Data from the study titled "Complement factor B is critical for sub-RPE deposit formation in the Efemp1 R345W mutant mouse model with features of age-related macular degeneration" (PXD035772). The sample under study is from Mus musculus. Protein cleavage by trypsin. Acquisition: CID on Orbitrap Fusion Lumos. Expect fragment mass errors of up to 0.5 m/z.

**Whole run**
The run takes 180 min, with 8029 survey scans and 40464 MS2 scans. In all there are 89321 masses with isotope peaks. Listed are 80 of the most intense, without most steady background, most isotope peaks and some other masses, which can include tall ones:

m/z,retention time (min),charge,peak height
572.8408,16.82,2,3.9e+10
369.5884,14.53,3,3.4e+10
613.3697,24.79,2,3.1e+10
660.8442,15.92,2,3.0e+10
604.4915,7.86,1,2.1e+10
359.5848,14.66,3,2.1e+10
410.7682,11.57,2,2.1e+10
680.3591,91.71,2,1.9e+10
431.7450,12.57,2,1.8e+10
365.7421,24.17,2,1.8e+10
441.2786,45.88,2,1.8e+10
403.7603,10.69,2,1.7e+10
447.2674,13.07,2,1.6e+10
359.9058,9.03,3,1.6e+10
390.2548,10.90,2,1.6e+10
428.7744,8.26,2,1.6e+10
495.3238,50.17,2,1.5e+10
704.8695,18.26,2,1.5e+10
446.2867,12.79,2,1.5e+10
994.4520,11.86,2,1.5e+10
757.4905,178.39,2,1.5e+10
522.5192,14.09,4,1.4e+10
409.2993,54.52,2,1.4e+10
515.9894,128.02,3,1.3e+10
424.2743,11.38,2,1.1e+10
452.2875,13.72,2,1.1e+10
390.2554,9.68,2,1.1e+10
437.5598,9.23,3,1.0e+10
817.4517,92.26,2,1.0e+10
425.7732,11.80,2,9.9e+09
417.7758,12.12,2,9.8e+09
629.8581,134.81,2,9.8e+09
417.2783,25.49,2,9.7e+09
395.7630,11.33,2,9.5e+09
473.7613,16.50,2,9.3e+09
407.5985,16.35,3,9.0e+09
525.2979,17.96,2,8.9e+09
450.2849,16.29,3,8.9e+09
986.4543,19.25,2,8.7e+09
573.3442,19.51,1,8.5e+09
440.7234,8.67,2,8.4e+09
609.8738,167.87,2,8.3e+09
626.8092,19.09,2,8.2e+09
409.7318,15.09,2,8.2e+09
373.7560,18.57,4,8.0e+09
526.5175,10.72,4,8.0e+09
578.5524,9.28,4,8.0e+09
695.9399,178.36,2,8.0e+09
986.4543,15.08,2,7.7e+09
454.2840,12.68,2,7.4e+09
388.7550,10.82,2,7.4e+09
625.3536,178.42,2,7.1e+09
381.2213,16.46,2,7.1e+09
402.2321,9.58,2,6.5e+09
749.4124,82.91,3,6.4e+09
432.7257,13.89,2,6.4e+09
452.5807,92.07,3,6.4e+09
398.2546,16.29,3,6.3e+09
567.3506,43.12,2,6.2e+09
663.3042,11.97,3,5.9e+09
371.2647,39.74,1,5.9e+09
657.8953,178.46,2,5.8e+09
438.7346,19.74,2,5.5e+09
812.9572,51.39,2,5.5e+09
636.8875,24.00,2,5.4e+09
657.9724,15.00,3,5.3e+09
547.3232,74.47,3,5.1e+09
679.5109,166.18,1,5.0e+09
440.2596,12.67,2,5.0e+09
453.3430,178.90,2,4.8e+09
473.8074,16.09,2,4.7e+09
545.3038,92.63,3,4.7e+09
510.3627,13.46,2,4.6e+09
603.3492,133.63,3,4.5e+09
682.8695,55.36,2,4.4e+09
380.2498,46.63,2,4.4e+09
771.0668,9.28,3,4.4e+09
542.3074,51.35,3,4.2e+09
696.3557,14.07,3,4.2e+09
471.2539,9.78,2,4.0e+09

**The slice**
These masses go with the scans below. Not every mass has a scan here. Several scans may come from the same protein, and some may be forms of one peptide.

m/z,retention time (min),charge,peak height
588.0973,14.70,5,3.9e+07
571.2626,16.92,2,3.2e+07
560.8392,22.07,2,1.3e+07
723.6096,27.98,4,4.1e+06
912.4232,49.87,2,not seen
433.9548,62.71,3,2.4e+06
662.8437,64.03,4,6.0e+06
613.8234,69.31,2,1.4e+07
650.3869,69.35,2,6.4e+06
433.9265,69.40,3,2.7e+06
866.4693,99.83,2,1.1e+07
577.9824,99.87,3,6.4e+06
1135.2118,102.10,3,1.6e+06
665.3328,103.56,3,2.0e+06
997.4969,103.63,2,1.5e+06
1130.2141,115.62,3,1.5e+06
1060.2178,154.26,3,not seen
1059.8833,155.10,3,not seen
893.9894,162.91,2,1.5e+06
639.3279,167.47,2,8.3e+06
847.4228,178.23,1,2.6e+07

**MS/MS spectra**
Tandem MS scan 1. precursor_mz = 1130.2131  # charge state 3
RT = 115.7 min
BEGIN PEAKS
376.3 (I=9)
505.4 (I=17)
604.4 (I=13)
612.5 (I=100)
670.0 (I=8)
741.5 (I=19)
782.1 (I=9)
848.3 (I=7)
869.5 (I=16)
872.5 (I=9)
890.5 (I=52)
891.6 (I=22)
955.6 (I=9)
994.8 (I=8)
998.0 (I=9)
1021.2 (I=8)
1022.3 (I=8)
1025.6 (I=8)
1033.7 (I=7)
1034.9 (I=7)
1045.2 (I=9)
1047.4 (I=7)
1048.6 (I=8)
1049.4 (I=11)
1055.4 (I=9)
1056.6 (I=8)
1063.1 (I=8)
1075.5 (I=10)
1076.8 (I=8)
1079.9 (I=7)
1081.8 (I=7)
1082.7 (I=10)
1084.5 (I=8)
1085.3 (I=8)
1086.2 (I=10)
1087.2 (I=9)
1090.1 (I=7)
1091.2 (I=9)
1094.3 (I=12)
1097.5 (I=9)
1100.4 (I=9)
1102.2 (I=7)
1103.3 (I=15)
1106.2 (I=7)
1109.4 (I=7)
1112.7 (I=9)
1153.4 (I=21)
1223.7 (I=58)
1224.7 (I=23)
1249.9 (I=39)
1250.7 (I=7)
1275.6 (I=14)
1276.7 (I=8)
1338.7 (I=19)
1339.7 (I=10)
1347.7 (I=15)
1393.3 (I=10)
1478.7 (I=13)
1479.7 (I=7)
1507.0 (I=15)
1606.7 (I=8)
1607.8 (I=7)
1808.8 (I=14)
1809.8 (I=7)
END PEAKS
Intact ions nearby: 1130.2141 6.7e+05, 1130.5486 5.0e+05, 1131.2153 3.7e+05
Marked peaks: 612.5 (y_9²⁺), 1223.7 (y_9), 890.5 (b_6), 1249.9 (y_22²⁺), 1224.7 (y_9+i), 1338.7 (y_10), 741.5 (y_4), 505.4 (y_2), 869.5 (y_6), 1347.7 (b_11), 1507.0 (b_27²⁺), 1808.8 (b_16), 604.4 (y_3), 1478.7 (b_12), 1339.7 (y_10+i), 872.5 (b_6-H2O), 955.6 (y_16²⁺), 376.3 (y_1), 782.1 (y_20³⁺), 670.0 (y_10²⁺), 1606.7 (b_14), 1021.2 (y_17²⁺), 1025.6 (b_18²⁺), 1809.8 (b_16+i), 1607.8 (b_14+i), 1479.7 (b_12+i)
Possible sequences:
1. (tmt)-EITTSEPGSSEMGASDQLDPQEGAHVEK(tmt) as its M+1 isotope: almost certain

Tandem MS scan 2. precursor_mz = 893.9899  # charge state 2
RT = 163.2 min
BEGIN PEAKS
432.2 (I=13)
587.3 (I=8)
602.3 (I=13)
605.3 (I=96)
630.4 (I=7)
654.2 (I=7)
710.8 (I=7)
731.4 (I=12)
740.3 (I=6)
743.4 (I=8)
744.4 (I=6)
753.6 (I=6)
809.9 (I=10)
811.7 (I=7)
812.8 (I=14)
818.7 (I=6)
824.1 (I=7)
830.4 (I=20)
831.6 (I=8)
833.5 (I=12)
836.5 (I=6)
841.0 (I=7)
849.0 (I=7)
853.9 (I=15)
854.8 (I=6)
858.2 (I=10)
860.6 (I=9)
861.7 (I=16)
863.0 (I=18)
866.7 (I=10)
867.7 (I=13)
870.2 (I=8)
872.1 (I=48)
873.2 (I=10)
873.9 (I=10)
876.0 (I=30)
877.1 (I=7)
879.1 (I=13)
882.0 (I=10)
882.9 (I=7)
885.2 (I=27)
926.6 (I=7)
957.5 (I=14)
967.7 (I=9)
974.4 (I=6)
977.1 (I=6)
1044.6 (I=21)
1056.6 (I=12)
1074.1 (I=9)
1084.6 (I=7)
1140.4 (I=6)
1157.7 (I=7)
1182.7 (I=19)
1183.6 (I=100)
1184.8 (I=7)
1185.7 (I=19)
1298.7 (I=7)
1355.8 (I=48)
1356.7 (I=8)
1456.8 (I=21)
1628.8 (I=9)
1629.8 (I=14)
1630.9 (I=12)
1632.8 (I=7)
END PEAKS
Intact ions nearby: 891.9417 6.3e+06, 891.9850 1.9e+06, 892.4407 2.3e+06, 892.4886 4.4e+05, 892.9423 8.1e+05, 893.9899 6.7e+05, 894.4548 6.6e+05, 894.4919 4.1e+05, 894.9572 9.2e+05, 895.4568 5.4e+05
Marked peaks: 1355.8 (y_12), 885.2 (precursor-H2O²⁺), 1044.6 (y_9), 1456.8 (y_13), 830.4 (b_6), 1185.7 (b_9), 957.5 (y_8), 602.3 (y_5), 432.2 (b_2), 731.4 (y_6), 1056.6 (b_8), 860.6 (y_7), 1356.7 (y_12+i), 743.4 (b_5), 630.4 (b_4), 1298.7 (b_10)
Possible sequences:
1. (tmt)-TTPTLSPEELLNSR: almost certain

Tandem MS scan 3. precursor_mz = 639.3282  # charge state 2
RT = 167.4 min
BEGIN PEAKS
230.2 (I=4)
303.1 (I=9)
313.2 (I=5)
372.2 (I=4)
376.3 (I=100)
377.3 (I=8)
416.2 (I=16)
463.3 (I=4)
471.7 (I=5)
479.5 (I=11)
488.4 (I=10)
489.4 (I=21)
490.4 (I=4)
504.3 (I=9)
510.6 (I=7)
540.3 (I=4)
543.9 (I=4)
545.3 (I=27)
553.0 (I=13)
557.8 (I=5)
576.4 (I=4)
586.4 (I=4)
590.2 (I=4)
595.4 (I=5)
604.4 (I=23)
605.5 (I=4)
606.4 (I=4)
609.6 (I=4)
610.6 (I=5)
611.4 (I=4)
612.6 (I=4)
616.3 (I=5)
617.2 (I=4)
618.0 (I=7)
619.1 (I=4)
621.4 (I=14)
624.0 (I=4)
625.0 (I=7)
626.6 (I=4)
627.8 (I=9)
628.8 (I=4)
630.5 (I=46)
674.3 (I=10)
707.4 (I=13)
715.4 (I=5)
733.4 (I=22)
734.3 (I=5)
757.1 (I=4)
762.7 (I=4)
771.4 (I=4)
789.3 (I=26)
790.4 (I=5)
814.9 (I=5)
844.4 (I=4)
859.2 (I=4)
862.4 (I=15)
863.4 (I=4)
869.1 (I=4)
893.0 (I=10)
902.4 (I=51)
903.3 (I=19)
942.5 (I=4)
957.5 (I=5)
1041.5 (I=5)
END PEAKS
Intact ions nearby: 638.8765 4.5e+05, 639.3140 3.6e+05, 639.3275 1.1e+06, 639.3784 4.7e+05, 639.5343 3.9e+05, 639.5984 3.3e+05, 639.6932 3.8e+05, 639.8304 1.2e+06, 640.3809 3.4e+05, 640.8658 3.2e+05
Marked peaks: 376.3 (y_1), 902.4 (b_7), 630.5 (precursor-H2O²⁺), 545.3 (b_4), 789.3 (b_6), 604.4 (y_3), 733.4 (y_4), 489.4 (y_2), 903.3 (b_7+i), 416.2 (b_3), 862.4 (y_5), 553.0 (y_7²⁺), 479.5 (y_6-H2O²⁺), 674.3 (b_5), 488.4 (y_6²⁺), 303.1 (b_2), 377.3 (y_1+i), 790.4 (b_6+i), 734.3 (y_4+i), 957.5 (y_6-H2O), 715.4 (y_4-H2O), 605.5 (y_3+i), 586.4 (y_3-H2O), 490.4 (y_2+i), 844.4 (y_5-H2O), 863.4 (y_5+i)
Possible sequences:
1. (ac)-MELEEDLK(tmt): almost certain

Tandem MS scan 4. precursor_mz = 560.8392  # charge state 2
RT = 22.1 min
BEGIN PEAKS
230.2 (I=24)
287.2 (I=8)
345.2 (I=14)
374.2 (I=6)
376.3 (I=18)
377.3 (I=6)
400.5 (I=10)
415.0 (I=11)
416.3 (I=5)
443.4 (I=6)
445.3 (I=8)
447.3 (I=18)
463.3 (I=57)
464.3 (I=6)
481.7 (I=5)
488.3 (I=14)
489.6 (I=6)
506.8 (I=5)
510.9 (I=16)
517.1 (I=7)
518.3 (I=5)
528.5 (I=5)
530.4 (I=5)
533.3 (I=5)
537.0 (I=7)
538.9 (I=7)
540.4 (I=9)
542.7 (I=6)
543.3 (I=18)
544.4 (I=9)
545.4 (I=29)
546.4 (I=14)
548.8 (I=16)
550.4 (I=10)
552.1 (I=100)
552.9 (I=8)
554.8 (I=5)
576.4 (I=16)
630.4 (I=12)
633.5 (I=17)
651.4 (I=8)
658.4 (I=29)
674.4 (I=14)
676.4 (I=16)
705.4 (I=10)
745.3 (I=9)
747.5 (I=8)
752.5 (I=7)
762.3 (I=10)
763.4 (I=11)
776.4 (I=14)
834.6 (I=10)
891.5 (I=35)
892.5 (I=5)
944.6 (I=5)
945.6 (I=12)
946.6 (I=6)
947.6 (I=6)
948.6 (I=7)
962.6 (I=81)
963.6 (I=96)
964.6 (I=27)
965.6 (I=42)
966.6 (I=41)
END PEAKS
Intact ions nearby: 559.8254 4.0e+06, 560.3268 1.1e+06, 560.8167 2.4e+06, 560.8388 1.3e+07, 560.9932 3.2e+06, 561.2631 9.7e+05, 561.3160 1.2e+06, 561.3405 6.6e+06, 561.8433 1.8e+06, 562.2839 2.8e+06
Marked peaks: 552.1 (precursor-H2O²⁺), 463.3 (y_2), 658.4 (b_5), 376.3 (y_1), 676.4 (y_4), 834.6 (y_6), 745.3 (b_6), 445.3 (b_3), 287.2 (b_1), 377.3 (y_1+i), 464.3 (y_2+i)
Possible sequences:
1. (tmt)-GGTVNSK(tmt): about even

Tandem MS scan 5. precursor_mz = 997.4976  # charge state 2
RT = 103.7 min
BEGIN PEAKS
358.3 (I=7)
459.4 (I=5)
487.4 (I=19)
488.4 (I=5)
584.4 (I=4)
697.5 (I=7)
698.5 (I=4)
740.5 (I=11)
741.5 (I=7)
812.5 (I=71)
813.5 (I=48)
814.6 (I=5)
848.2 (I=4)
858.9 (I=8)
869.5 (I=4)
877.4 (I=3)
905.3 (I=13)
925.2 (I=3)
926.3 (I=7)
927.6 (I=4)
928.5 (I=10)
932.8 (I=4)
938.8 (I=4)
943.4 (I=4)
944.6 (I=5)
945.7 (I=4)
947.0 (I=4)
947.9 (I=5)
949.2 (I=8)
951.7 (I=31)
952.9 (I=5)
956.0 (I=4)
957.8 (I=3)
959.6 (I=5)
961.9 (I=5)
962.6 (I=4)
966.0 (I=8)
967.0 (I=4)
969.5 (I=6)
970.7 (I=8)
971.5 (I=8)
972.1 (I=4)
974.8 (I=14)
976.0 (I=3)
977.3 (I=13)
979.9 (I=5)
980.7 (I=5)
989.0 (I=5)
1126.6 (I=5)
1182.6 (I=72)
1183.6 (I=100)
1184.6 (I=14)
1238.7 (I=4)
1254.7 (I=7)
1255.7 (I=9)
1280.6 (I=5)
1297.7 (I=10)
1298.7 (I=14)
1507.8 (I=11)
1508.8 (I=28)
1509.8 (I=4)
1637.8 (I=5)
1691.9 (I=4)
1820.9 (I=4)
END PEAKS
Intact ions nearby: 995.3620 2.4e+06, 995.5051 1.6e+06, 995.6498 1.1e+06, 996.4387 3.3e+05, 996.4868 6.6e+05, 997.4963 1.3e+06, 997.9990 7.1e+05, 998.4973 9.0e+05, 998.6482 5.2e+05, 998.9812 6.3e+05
Marked peaks: 1182.6 (y_11), 812.5 (b_5), 813.5 (b_5+i), 487.4 (b_2), 1507.8 (y_14), 740.5 (y_6), 1297.7 (y_12), 697.5 (b_4), 1254.7 (b_10), 358.3 (b_1), 969.5 (a_8), 1280.6 (y_12-NH3), 488.4 (b_2+i), 459.4 (a_2), 869.5 (b_6), 698.5 (b_4+i), 584.4 (b_3)
Possible sequences:
1. (tmt)-QEPLN(deam)GGAPC(cam)PPLEER: almost certain

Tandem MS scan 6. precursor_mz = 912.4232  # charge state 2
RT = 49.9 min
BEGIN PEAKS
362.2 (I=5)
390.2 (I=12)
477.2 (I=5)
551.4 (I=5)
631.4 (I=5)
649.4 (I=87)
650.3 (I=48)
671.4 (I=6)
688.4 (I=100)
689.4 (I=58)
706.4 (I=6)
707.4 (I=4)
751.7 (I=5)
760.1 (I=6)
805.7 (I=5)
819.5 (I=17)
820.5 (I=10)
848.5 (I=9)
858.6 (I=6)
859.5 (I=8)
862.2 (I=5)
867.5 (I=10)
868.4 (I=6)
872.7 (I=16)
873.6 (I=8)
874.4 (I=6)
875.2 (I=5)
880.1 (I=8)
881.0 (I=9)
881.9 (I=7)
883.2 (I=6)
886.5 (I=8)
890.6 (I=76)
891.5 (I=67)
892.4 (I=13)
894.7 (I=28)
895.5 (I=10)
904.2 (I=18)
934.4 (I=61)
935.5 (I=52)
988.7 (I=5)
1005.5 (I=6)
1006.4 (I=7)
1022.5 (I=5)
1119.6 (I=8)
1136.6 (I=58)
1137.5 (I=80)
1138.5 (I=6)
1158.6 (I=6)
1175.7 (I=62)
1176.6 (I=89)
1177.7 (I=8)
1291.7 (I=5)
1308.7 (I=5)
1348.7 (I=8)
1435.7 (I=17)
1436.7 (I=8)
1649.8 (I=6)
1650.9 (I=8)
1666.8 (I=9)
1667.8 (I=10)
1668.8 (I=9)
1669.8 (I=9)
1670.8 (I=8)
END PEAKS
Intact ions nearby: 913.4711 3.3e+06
Marked peaks: 688.4 (y_6), 649.4 (b_4), 890.6 (y_8), 1175.7 (y_11), 934.4 (b_7), 1136.6 (b_9), 689.4 (y_6+i), 650.3 (b_4+i), 819.5 (b_6), 1435.7 (b_12), 390.2 (b_1), 820.5 (b_6+i), 1650.9 (b_14+i), 1436.7 (b_12+i), 1649.8 (b_14), 1158.6 (y_11-NH3), 1005.5 (y_9), 671.4 (y_6-NH3), 706.4 (b_5), 362.2 (a_1), 988.7 (y_9-NH3), 477.2 (b_2)
Possible sequences:
1. (tmt)-C(cam)SGDGLDSDGNQTLR: almost certain

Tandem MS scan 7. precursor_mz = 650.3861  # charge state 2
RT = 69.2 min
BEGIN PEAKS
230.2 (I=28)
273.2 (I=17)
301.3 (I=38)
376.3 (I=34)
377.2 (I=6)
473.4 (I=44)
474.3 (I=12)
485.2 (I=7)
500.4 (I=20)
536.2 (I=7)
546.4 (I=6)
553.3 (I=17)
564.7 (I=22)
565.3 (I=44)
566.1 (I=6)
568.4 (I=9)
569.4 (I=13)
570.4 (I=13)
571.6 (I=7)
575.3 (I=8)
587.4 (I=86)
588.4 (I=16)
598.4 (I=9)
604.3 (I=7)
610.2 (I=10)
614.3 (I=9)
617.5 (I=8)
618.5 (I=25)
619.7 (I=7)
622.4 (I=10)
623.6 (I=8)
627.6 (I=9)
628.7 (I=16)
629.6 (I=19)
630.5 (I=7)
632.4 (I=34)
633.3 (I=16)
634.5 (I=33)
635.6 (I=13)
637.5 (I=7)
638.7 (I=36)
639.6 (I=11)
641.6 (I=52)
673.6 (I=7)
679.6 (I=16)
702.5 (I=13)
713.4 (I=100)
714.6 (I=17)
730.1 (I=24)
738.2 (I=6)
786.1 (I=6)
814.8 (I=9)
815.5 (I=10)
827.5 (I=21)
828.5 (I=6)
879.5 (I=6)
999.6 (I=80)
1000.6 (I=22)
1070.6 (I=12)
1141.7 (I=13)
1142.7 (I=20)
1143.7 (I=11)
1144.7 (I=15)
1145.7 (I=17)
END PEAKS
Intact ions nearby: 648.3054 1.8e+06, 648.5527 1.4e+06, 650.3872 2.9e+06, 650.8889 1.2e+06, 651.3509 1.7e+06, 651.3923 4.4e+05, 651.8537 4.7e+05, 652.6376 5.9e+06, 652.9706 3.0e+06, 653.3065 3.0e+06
Marked peaks: 713.4 (b_5), 587.4 (y_3), 999.6 (y_7), 641.6 (precursor-H2O²⁺), 473.4 (y_2), 301.3 (b_1), 376.3 (y_1), 1000.6 (y_7+i), 827.5 (b_6), 500.4 (y_7²⁺), 714.6 (b_5+i), 273.2 (a_1), 588.4 (y_3+i), 702.5 (y_4), 569.4 (y_3-H2O), 474.3 (y_2+i), 815.5 (y_5), 598.4 (b_4), 485.2 (b_3), 377.2 (y_1+i), 828.5 (b_6+i)
Possible sequences:
1. (tmt)-APSIDNPK(tmt): almost certain

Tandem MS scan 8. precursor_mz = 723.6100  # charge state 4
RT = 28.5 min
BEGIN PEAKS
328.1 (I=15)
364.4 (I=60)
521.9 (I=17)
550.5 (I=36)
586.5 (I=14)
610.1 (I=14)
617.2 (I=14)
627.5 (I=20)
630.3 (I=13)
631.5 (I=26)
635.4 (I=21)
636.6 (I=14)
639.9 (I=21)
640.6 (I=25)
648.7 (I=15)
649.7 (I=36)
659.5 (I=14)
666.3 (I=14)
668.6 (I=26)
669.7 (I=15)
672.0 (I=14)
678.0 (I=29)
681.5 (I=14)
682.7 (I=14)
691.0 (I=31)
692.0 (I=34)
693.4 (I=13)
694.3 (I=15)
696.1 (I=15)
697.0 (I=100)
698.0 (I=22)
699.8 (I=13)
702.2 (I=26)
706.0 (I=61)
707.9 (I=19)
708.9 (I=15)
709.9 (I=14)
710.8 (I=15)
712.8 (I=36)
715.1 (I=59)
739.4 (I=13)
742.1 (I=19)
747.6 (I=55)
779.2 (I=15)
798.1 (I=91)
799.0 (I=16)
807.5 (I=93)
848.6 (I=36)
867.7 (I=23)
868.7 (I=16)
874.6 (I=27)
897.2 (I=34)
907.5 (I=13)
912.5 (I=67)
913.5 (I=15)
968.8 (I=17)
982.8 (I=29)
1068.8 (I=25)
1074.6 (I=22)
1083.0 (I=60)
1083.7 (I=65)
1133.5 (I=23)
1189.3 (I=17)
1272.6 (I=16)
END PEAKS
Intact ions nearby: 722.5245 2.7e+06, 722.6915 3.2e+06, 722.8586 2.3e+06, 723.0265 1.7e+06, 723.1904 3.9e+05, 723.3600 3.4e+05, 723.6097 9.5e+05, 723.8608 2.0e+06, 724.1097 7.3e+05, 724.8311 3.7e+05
Marked peaks: 697.0 (y_14²⁺), 807.5 (b_15²⁺), 798.1 (y_16²⁺), 1083.0 (y_23²⁺), 364.4 (b_4²⁺), 747.6 (y_15²⁺), 848.6 (y_17²⁺), 550.5 (b_9²⁺), 897.2 (y_18²⁺), 982.8 (y_21²⁺), 668.6 (y_13²⁺), 1068.8 (b_21²⁺), 1133.5 (b_22²⁺), 639.9 (y_12²⁺), 627.5 (y_5), 521.9 (b_8²⁺), 968.8 (b_19²⁺), 1189.3 (y_25²⁺), 779.2 (b_14²⁺), 699.8 (b_12²⁺)
Possible sequences:
1. (tmt)-REPDSNGGGPTTTGGPPAGAEEAQRPR: almost certain

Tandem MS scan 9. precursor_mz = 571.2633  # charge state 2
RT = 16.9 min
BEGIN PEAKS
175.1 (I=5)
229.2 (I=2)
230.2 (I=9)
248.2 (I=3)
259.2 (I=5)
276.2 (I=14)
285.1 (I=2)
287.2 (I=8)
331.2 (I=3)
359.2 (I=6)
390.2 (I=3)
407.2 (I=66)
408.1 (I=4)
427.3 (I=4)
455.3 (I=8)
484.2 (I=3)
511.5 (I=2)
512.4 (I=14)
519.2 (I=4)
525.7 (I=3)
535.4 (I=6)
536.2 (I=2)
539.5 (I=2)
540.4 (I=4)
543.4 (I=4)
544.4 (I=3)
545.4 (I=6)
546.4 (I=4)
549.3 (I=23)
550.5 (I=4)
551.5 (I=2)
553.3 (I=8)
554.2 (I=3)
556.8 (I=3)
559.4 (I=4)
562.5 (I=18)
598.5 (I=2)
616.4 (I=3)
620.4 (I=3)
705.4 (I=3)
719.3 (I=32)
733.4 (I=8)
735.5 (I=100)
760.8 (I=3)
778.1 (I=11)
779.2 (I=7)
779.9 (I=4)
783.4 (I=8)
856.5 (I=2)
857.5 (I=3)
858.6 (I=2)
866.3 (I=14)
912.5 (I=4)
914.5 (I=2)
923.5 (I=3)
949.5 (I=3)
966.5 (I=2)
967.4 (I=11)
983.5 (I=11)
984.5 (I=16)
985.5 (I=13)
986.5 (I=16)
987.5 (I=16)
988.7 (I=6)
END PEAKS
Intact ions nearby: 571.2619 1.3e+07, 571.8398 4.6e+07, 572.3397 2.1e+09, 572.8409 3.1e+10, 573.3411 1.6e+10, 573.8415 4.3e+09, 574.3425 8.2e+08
Marked peaks: 735.5 (b_4), 407.2 (y_3), 562.5 (precursor-H2O²⁺), 866.3 (b_5), 276.2 (y_2), 967.4 (b_6), 783.4 (y_6), 359.2 (b_1), 175.1 (y_1), 259.2 (y_2-NH3), 519.2 (b_2), 408.1 (y_3+i), 390.2 (y_3-NH3), 620.4 (b_3), 949.5 (b_6-H2O), 331.2 (a_1)
Possible sequences:
1. (tmt)-EC(cam)TDMTR: almost certain

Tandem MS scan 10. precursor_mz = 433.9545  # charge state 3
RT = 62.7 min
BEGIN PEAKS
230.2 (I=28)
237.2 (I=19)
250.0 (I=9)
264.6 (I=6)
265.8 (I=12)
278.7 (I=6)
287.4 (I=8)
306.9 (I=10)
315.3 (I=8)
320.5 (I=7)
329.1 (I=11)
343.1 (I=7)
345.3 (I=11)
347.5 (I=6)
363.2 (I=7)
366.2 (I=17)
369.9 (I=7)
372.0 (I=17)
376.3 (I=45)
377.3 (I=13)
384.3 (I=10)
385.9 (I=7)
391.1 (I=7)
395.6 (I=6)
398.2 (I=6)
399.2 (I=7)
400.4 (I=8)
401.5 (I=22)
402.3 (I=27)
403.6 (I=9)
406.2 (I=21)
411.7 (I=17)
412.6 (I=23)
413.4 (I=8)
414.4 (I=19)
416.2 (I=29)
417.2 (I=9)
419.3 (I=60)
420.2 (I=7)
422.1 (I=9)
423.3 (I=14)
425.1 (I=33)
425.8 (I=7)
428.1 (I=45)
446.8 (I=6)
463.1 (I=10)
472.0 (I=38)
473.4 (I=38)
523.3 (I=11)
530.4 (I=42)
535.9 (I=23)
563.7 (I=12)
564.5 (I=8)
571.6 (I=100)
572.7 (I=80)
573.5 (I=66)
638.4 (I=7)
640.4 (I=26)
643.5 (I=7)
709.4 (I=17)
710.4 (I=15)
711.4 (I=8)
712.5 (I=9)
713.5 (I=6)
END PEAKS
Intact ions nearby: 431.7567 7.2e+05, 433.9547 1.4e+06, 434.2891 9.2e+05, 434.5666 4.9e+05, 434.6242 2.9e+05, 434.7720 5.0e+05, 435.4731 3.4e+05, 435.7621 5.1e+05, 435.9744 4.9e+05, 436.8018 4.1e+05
Marked peaks: 376.3 (y_1), 428.1 (precursor-H2O³⁺), 530.4 (y_3), 473.4 (y_2), 401.5 (y_6²⁺), 414.4 (b_6²⁺), 377.3 (y_1+i), 463.1 (b_7²⁺), 315.3 (a_1), 385.9 (b_5²⁺), 643.5 (y_4), 278.7 (b_3²⁺)
Possible sequences:
1. (tmt)-IRGTIGPK(tmt): almost certain

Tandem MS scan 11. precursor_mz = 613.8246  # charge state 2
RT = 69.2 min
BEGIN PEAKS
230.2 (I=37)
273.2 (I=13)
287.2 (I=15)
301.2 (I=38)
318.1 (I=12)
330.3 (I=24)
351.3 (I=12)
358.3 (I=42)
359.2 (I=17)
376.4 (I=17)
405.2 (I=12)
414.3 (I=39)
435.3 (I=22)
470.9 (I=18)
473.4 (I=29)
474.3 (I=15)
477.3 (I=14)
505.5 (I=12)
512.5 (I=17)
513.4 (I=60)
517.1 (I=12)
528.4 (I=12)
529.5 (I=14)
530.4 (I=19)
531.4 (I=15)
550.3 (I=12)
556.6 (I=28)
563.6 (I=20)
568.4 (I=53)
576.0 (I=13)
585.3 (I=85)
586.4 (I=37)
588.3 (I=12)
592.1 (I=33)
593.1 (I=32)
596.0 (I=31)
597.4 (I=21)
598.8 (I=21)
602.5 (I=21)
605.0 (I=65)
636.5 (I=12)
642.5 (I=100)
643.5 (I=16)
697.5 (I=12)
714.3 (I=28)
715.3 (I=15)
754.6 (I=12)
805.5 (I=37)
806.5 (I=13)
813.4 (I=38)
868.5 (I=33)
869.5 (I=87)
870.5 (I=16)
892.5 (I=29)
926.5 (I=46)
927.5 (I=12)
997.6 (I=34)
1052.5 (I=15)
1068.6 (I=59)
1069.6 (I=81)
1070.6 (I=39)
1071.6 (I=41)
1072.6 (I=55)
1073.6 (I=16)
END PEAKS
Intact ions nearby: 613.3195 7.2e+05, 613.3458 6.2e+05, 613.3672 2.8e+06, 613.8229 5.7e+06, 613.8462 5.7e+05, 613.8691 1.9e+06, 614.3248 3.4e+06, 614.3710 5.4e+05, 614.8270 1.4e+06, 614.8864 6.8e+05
Marked peaks: 642.5 (b_4), 585.3 (y_4), 605.0 (precursor-H2O²⁺), 513.4 (b_3), 926.5 (y_7), 414.3 (b_2), 813.4 (y_6), 301.2 (b_1), 805.5 (b_5), 586.4 (y_4+i), 892.5 (b_6), 714.3 (y_5), 643.5 (b_4+i), 1052.5 (b_7), 715.3 (y_5+i), 273.2 (a_1), 806.5 (b_5+i), 927.5 (y_7+i), 405.2 (y_3-NH3)
Possible sequences:
1. (tmt)-ALVEYSC(cam)R: almost certain

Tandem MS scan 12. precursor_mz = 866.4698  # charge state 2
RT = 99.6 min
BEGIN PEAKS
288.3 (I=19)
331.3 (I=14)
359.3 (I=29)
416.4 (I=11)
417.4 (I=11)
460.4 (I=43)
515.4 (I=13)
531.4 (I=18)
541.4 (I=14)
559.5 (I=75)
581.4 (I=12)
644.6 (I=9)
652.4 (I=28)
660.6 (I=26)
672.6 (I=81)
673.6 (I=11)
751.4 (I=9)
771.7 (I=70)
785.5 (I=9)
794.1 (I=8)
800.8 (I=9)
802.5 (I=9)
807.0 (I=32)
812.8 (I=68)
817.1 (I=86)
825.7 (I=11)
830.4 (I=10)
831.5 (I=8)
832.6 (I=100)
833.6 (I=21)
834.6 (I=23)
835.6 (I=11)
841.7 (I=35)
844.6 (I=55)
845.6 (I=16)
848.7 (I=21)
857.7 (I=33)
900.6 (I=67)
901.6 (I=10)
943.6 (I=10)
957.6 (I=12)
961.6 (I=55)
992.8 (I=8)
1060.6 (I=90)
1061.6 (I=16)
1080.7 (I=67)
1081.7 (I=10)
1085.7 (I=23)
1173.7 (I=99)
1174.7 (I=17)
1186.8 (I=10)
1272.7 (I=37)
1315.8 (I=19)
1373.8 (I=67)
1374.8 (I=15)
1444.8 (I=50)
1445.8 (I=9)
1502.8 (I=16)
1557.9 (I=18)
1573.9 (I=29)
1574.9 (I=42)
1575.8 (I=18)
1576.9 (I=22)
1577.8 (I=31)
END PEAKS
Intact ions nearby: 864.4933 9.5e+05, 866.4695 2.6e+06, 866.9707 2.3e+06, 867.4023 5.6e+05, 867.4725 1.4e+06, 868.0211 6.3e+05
Marked peaks: 832.6 (y_7), 1173.7 (y_10), 1060.6 (y_9), 672.6 (b_4), 559.5 (b_3), 771.7 (b_5), 1373.8 (y_12), 900.6 (b_6), 961.6 (y_8), 1444.8 (b_11), 460.4 (b_2), 1272.7 (y_11), 857.7 (precursor-H2O²⁺), 359.3 (b_1), 1085.7 (b_8), 833.6 (y_7+i), 288.3 (y_2), 1315.8 (b_10), 1557.9 (b_12), 531.4 (a_3), 1174.7 (y_10+i), 1061.6 (y_9+i), 1374.8 (y_12+i), 541.4 (b_3-H2O), 331.3 (a_1), 957.6 (b_7), 673.6 (b_4+i), 943.6 (y_8-H2O), 1186.8 (b_9), 901.6 (b_6+i), 644.6 (a_4), 1445.8 (b_11+i)
Possible sequences:
1. (tmt)-ETVIVEGQTEEIR: almost certain

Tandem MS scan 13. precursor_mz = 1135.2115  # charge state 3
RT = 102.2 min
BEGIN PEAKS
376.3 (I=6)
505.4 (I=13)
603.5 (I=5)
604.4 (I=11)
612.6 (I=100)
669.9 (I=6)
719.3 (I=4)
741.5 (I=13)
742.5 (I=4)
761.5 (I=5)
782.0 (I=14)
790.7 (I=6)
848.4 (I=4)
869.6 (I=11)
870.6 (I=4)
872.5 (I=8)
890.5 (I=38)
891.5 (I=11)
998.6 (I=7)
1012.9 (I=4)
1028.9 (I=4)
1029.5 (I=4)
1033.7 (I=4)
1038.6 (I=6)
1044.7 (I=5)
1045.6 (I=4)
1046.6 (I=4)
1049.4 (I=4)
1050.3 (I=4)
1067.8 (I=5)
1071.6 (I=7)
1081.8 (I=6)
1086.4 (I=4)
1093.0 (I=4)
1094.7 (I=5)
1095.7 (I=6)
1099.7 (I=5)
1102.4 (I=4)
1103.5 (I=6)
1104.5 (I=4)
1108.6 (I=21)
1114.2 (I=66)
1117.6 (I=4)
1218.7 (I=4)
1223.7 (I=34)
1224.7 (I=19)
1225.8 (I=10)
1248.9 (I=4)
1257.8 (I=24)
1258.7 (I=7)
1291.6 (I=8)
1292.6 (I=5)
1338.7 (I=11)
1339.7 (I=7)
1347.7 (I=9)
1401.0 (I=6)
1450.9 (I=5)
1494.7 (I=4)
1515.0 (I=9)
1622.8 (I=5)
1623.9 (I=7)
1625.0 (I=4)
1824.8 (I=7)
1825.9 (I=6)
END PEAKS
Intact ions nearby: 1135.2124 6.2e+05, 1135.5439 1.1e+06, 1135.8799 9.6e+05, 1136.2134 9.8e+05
Marked peaks: 612.6 (y_9²⁺), 890.5 (b_6), 1223.7 (y_9), 1257.8 (y_22²⁺), 1108.6 (y_8-H2O), 1224.7 (y_9+i), 741.5 (y_4), 505.4 (y_2), 604.4 (y_3), 1338.7 (y_10), 869.6 (y_6), 1515.0 (b_27²⁺), 1347.7 (b_11), 872.5 (b_6-H2O), 1824.8 (b_16), 998.6 (y_7), 1339.7 (y_10+i), 376.3 (y_1), 1825.9 (b_16+i), 669.9 (y_10²⁺), 761.5 (b_5), 1622.8 (b_14), 1044.7 (b_8), 870.6 (y_6+i), 1494.7 (b_12), 742.5 (y_4+i), 1218.7 (b_10), 1033.7 (b_18²⁺)
Possible sequences:
1. (tmt)-EITTSEPGSSEM(ox)GASDQLDPQEGAHVEK(tmt): almost certain

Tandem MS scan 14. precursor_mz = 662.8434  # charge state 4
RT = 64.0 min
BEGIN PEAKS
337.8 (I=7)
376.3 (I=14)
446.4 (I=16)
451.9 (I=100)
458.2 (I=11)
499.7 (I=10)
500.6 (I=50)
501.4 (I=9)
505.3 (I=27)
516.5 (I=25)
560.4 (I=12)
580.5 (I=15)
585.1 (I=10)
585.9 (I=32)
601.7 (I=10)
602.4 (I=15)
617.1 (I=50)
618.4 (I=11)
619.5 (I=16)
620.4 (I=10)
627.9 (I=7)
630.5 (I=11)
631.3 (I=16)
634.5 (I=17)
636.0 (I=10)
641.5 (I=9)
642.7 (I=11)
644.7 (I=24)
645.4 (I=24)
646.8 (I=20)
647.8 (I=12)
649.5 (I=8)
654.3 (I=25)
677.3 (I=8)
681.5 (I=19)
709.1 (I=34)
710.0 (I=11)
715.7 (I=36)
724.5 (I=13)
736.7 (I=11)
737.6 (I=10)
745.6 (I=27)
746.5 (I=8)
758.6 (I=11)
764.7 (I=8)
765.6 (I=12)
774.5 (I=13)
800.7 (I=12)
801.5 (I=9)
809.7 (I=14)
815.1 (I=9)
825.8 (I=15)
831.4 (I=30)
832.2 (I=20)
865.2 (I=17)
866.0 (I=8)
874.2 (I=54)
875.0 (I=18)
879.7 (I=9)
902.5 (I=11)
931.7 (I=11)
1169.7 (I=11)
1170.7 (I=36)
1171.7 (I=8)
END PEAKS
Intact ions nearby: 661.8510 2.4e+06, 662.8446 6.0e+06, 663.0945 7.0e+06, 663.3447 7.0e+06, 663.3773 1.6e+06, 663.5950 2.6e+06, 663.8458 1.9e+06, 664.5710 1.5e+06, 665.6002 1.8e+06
Marked peaks: 451.9 (b_6²⁺), 874.2 (y_12²⁺), 617.1 (y_8²⁺), 715.7 (b_16³⁺), 709.1 (b_10²⁺), 505.3 (y_2), 745.6 (y_10²⁺), 516.5 (b_7²⁺), 644.7 (b_9²⁺), 681.5 (y_9²⁺), 446.4 (y_5²⁺), 580.5 (b_8²⁺), 602.4 (y_3-H2O), 376.3 (y_1), 809.7 (y_11²⁺), 560.4 (b_3), 765.6 (b_11²⁺), 902.5 (b_6), 931.7 (y_13²⁺), 879.7 (b_13²⁺), 815.1 (b_12²⁺), 337.8 (b_4²⁺)
Possible sequences:
1. (tmt)-RSSNLDEQQELVERDDEK(tmt): almost certain

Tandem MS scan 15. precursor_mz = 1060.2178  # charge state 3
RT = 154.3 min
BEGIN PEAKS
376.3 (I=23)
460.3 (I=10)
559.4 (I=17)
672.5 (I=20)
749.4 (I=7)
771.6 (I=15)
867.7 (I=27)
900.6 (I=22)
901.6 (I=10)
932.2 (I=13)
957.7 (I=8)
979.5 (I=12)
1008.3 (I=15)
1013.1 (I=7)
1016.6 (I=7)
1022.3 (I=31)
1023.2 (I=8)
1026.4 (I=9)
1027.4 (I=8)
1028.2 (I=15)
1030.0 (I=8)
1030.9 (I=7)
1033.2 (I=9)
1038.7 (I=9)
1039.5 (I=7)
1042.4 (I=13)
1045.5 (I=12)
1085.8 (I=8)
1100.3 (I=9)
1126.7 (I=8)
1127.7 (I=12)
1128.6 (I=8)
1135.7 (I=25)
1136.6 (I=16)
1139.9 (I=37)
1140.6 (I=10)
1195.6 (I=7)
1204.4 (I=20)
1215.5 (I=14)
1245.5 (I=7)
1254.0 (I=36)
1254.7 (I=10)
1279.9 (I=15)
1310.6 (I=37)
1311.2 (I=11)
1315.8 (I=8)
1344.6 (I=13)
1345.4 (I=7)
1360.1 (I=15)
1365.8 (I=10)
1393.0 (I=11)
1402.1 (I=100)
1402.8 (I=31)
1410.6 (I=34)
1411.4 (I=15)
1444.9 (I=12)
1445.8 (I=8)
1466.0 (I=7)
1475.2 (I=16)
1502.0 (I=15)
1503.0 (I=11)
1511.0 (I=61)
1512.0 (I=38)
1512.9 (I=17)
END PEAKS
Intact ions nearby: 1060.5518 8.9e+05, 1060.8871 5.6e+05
Marked peaks: 1402.1 (b_23²⁺), 1139.9 (y_18²⁺), 1310.6 (y_21²⁺), 1254.0 (y_20²⁺), 1410.6 (y_23²⁺), 1022.3 (b_16²⁺), 867.7 (y_13²⁺), 1135.7 (y_8), 376.3 (y_1), 900.6 (b_6), 1204.4 (y_19²⁺), 672.5 (b_4), 559.4 (b_3), 1136.6 (y_8+i), 771.6 (b_5), 1360.1 (y_22²⁺), 1279.9 (b_21²⁺), 1215.5 (b_20²⁺), 1344.6 (b_22²⁺), 932.2 (y_14²⁺), 1444.9 (b_11), 979.5 (y_6), 1393.0 (b_23-H2O²⁺), 460.3 (b_2), 1365.8 (y_10), 901.6 (b_6+i), 1100.3 (b_18²⁺), 1445.8 (b_11+i), 1315.8 (b_10), 957.7 (b_7 or b_15²⁺), 1085.8 (b_8), 749.4 (y_4), 1013.1 (b_16-H2O²⁺)
Possible sequences:
1. (tmt)-ETVIVEGQTEEIRVTEGVTEEEDK(tmt) as its M+1 isotope: highly likely
2. (tmt)-ETVIVEGQ(deam)TEEIRVTEGVTEEEDK(tmt): less likely

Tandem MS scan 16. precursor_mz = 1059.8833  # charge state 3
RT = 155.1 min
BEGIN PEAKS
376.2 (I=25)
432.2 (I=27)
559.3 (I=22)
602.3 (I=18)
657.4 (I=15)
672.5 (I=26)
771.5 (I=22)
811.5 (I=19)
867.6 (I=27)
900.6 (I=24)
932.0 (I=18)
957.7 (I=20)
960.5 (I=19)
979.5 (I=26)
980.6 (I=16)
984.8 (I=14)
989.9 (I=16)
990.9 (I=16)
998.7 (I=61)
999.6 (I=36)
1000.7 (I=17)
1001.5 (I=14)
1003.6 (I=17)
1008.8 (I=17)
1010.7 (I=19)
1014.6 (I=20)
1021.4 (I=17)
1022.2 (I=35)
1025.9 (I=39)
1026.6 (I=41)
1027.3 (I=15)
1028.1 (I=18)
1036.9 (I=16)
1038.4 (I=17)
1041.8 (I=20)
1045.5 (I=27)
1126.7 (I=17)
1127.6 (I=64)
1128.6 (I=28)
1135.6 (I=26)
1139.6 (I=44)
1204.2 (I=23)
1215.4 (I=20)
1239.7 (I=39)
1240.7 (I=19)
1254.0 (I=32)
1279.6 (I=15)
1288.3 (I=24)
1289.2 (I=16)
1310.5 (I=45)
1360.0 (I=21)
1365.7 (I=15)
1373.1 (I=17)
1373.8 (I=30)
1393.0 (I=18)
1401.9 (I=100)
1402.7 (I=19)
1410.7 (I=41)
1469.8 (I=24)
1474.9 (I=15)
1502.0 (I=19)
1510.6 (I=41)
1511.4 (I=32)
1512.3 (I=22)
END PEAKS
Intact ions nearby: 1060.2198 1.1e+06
Relative to scan 12, the neutral mass is about 1445.70 Da heavier. The peaks in common include that scan's b_3, b_4, b_5 and b_6.
Marked peaks: 1401.9 (b_23²⁺), 1310.5 (y_21²⁺), 1139.6 (y_18²⁺), 1410.7 (y_23²⁺), 1022.2 (b_16²⁺), 1254.0 (y_20²⁺), 432.2 (a_2), 867.6 (y_13²⁺), 672.5 (b_4), 979.5 (y_6), 1135.6 (y_8), 376.2 (y_1), 900.6 (b_6), 1204.2 (y_19²⁺), 771.5 (b_5), 559.3 (b_3), 1360.0 (y_22²⁺), 1215.4 (b_20²⁺), 957.7 (b_7 or b_15²⁺), 1041.8 (b_17-H2O²⁺), 602.3 (y_3-H2O), 932.0 (y_14²⁺), 980.6 (y_6+i), 1279.6 (b_21²⁺), 1365.7 (y_10)
Possible sequences:
1. (tmt)-ETVIVEGQTEEIRVTEGVTEEEDK(tmt): almost certain

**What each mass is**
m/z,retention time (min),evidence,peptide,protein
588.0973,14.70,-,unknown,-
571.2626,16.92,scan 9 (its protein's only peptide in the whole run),(tmt)-EC(cam)TDMTR,Tceal6 (rests on one peptide)
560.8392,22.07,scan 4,(tmt)-GGTVNSK(tmt) (uncertain),"Btbd8, if the peptide is right"
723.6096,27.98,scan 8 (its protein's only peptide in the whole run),(tmt)-REPDSNGGGPTTTGGPPAGAEEAQRPR,Mtss1 (rests on one peptide)
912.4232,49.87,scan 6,(tmt)-C(cam)SGDGLDSDGNQTLR,Sbspon
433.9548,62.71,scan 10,(tmt)-IRGTIGPK(tmt),Hnrnpul1
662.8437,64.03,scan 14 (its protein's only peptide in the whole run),(tmt)-RSSNLDEQQELVERDDEK(tmt),Ptprc (rests on one peptide)
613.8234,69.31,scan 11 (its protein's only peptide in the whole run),(tmt)-ALVEYSC(cam)R,Mamdc2 (rests on one peptide)
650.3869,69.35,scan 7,(tmt)-APSIDNPK(tmt),Plxna1
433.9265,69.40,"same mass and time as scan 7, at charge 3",(tmt)-APSIDNPK(tmt),Plxna1
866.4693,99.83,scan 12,(tmt)-ETVIVEGQTEEIR,Nefh
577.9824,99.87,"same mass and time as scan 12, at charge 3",(tmt)-ETVIVEGQTEEIR,Nefh
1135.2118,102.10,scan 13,(tmt)-EITTSEPGSSEM(ox)GASDQLDPQEGAHVEK(tmt),Gbf1
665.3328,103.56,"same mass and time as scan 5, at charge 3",(tmt)-QEPLN(deam)GGAPC(cam)PPLEER,Sbspon
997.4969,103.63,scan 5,(tmt)-QEPLN(deam)GGAPC(cam)PPLEER,Sbspon
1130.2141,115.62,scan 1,(tmt)-EITTSEPGSSEMGASDQLDPQEGAHVEK(tmt) as its M+1 isotope,Gbf1
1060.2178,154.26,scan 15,(tmt)-ETVIVEGQTEEIRVTEGVTEEEDK(tmt) as its M+1 isotope,Nefh
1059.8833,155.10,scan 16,(tmt)-ETVIVEGQTEEIRVTEGVTEEEDK(tmt),Nefh
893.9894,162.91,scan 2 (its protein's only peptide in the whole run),(tmt)-TTPTLSPEELLNSR,Klf4 (rests on one peptide)
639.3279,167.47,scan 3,(ac)-MELEEDLK(tmt),Abcb1a
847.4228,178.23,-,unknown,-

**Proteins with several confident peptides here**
- Scans 5 and 6: 2 peptides of Somatomedin-B and thrombospondin type-1 domain-containing protein (Sbspon, Q3UPR9). These scans cover residues 103-118 and 217-231 of its 264 residues.
- Scans 12, 15 and 16: 2 peptides of Neurofilament heavy polypeptide (Nefh, P19246). These scans cover residues 451-474 of its 1090 residues.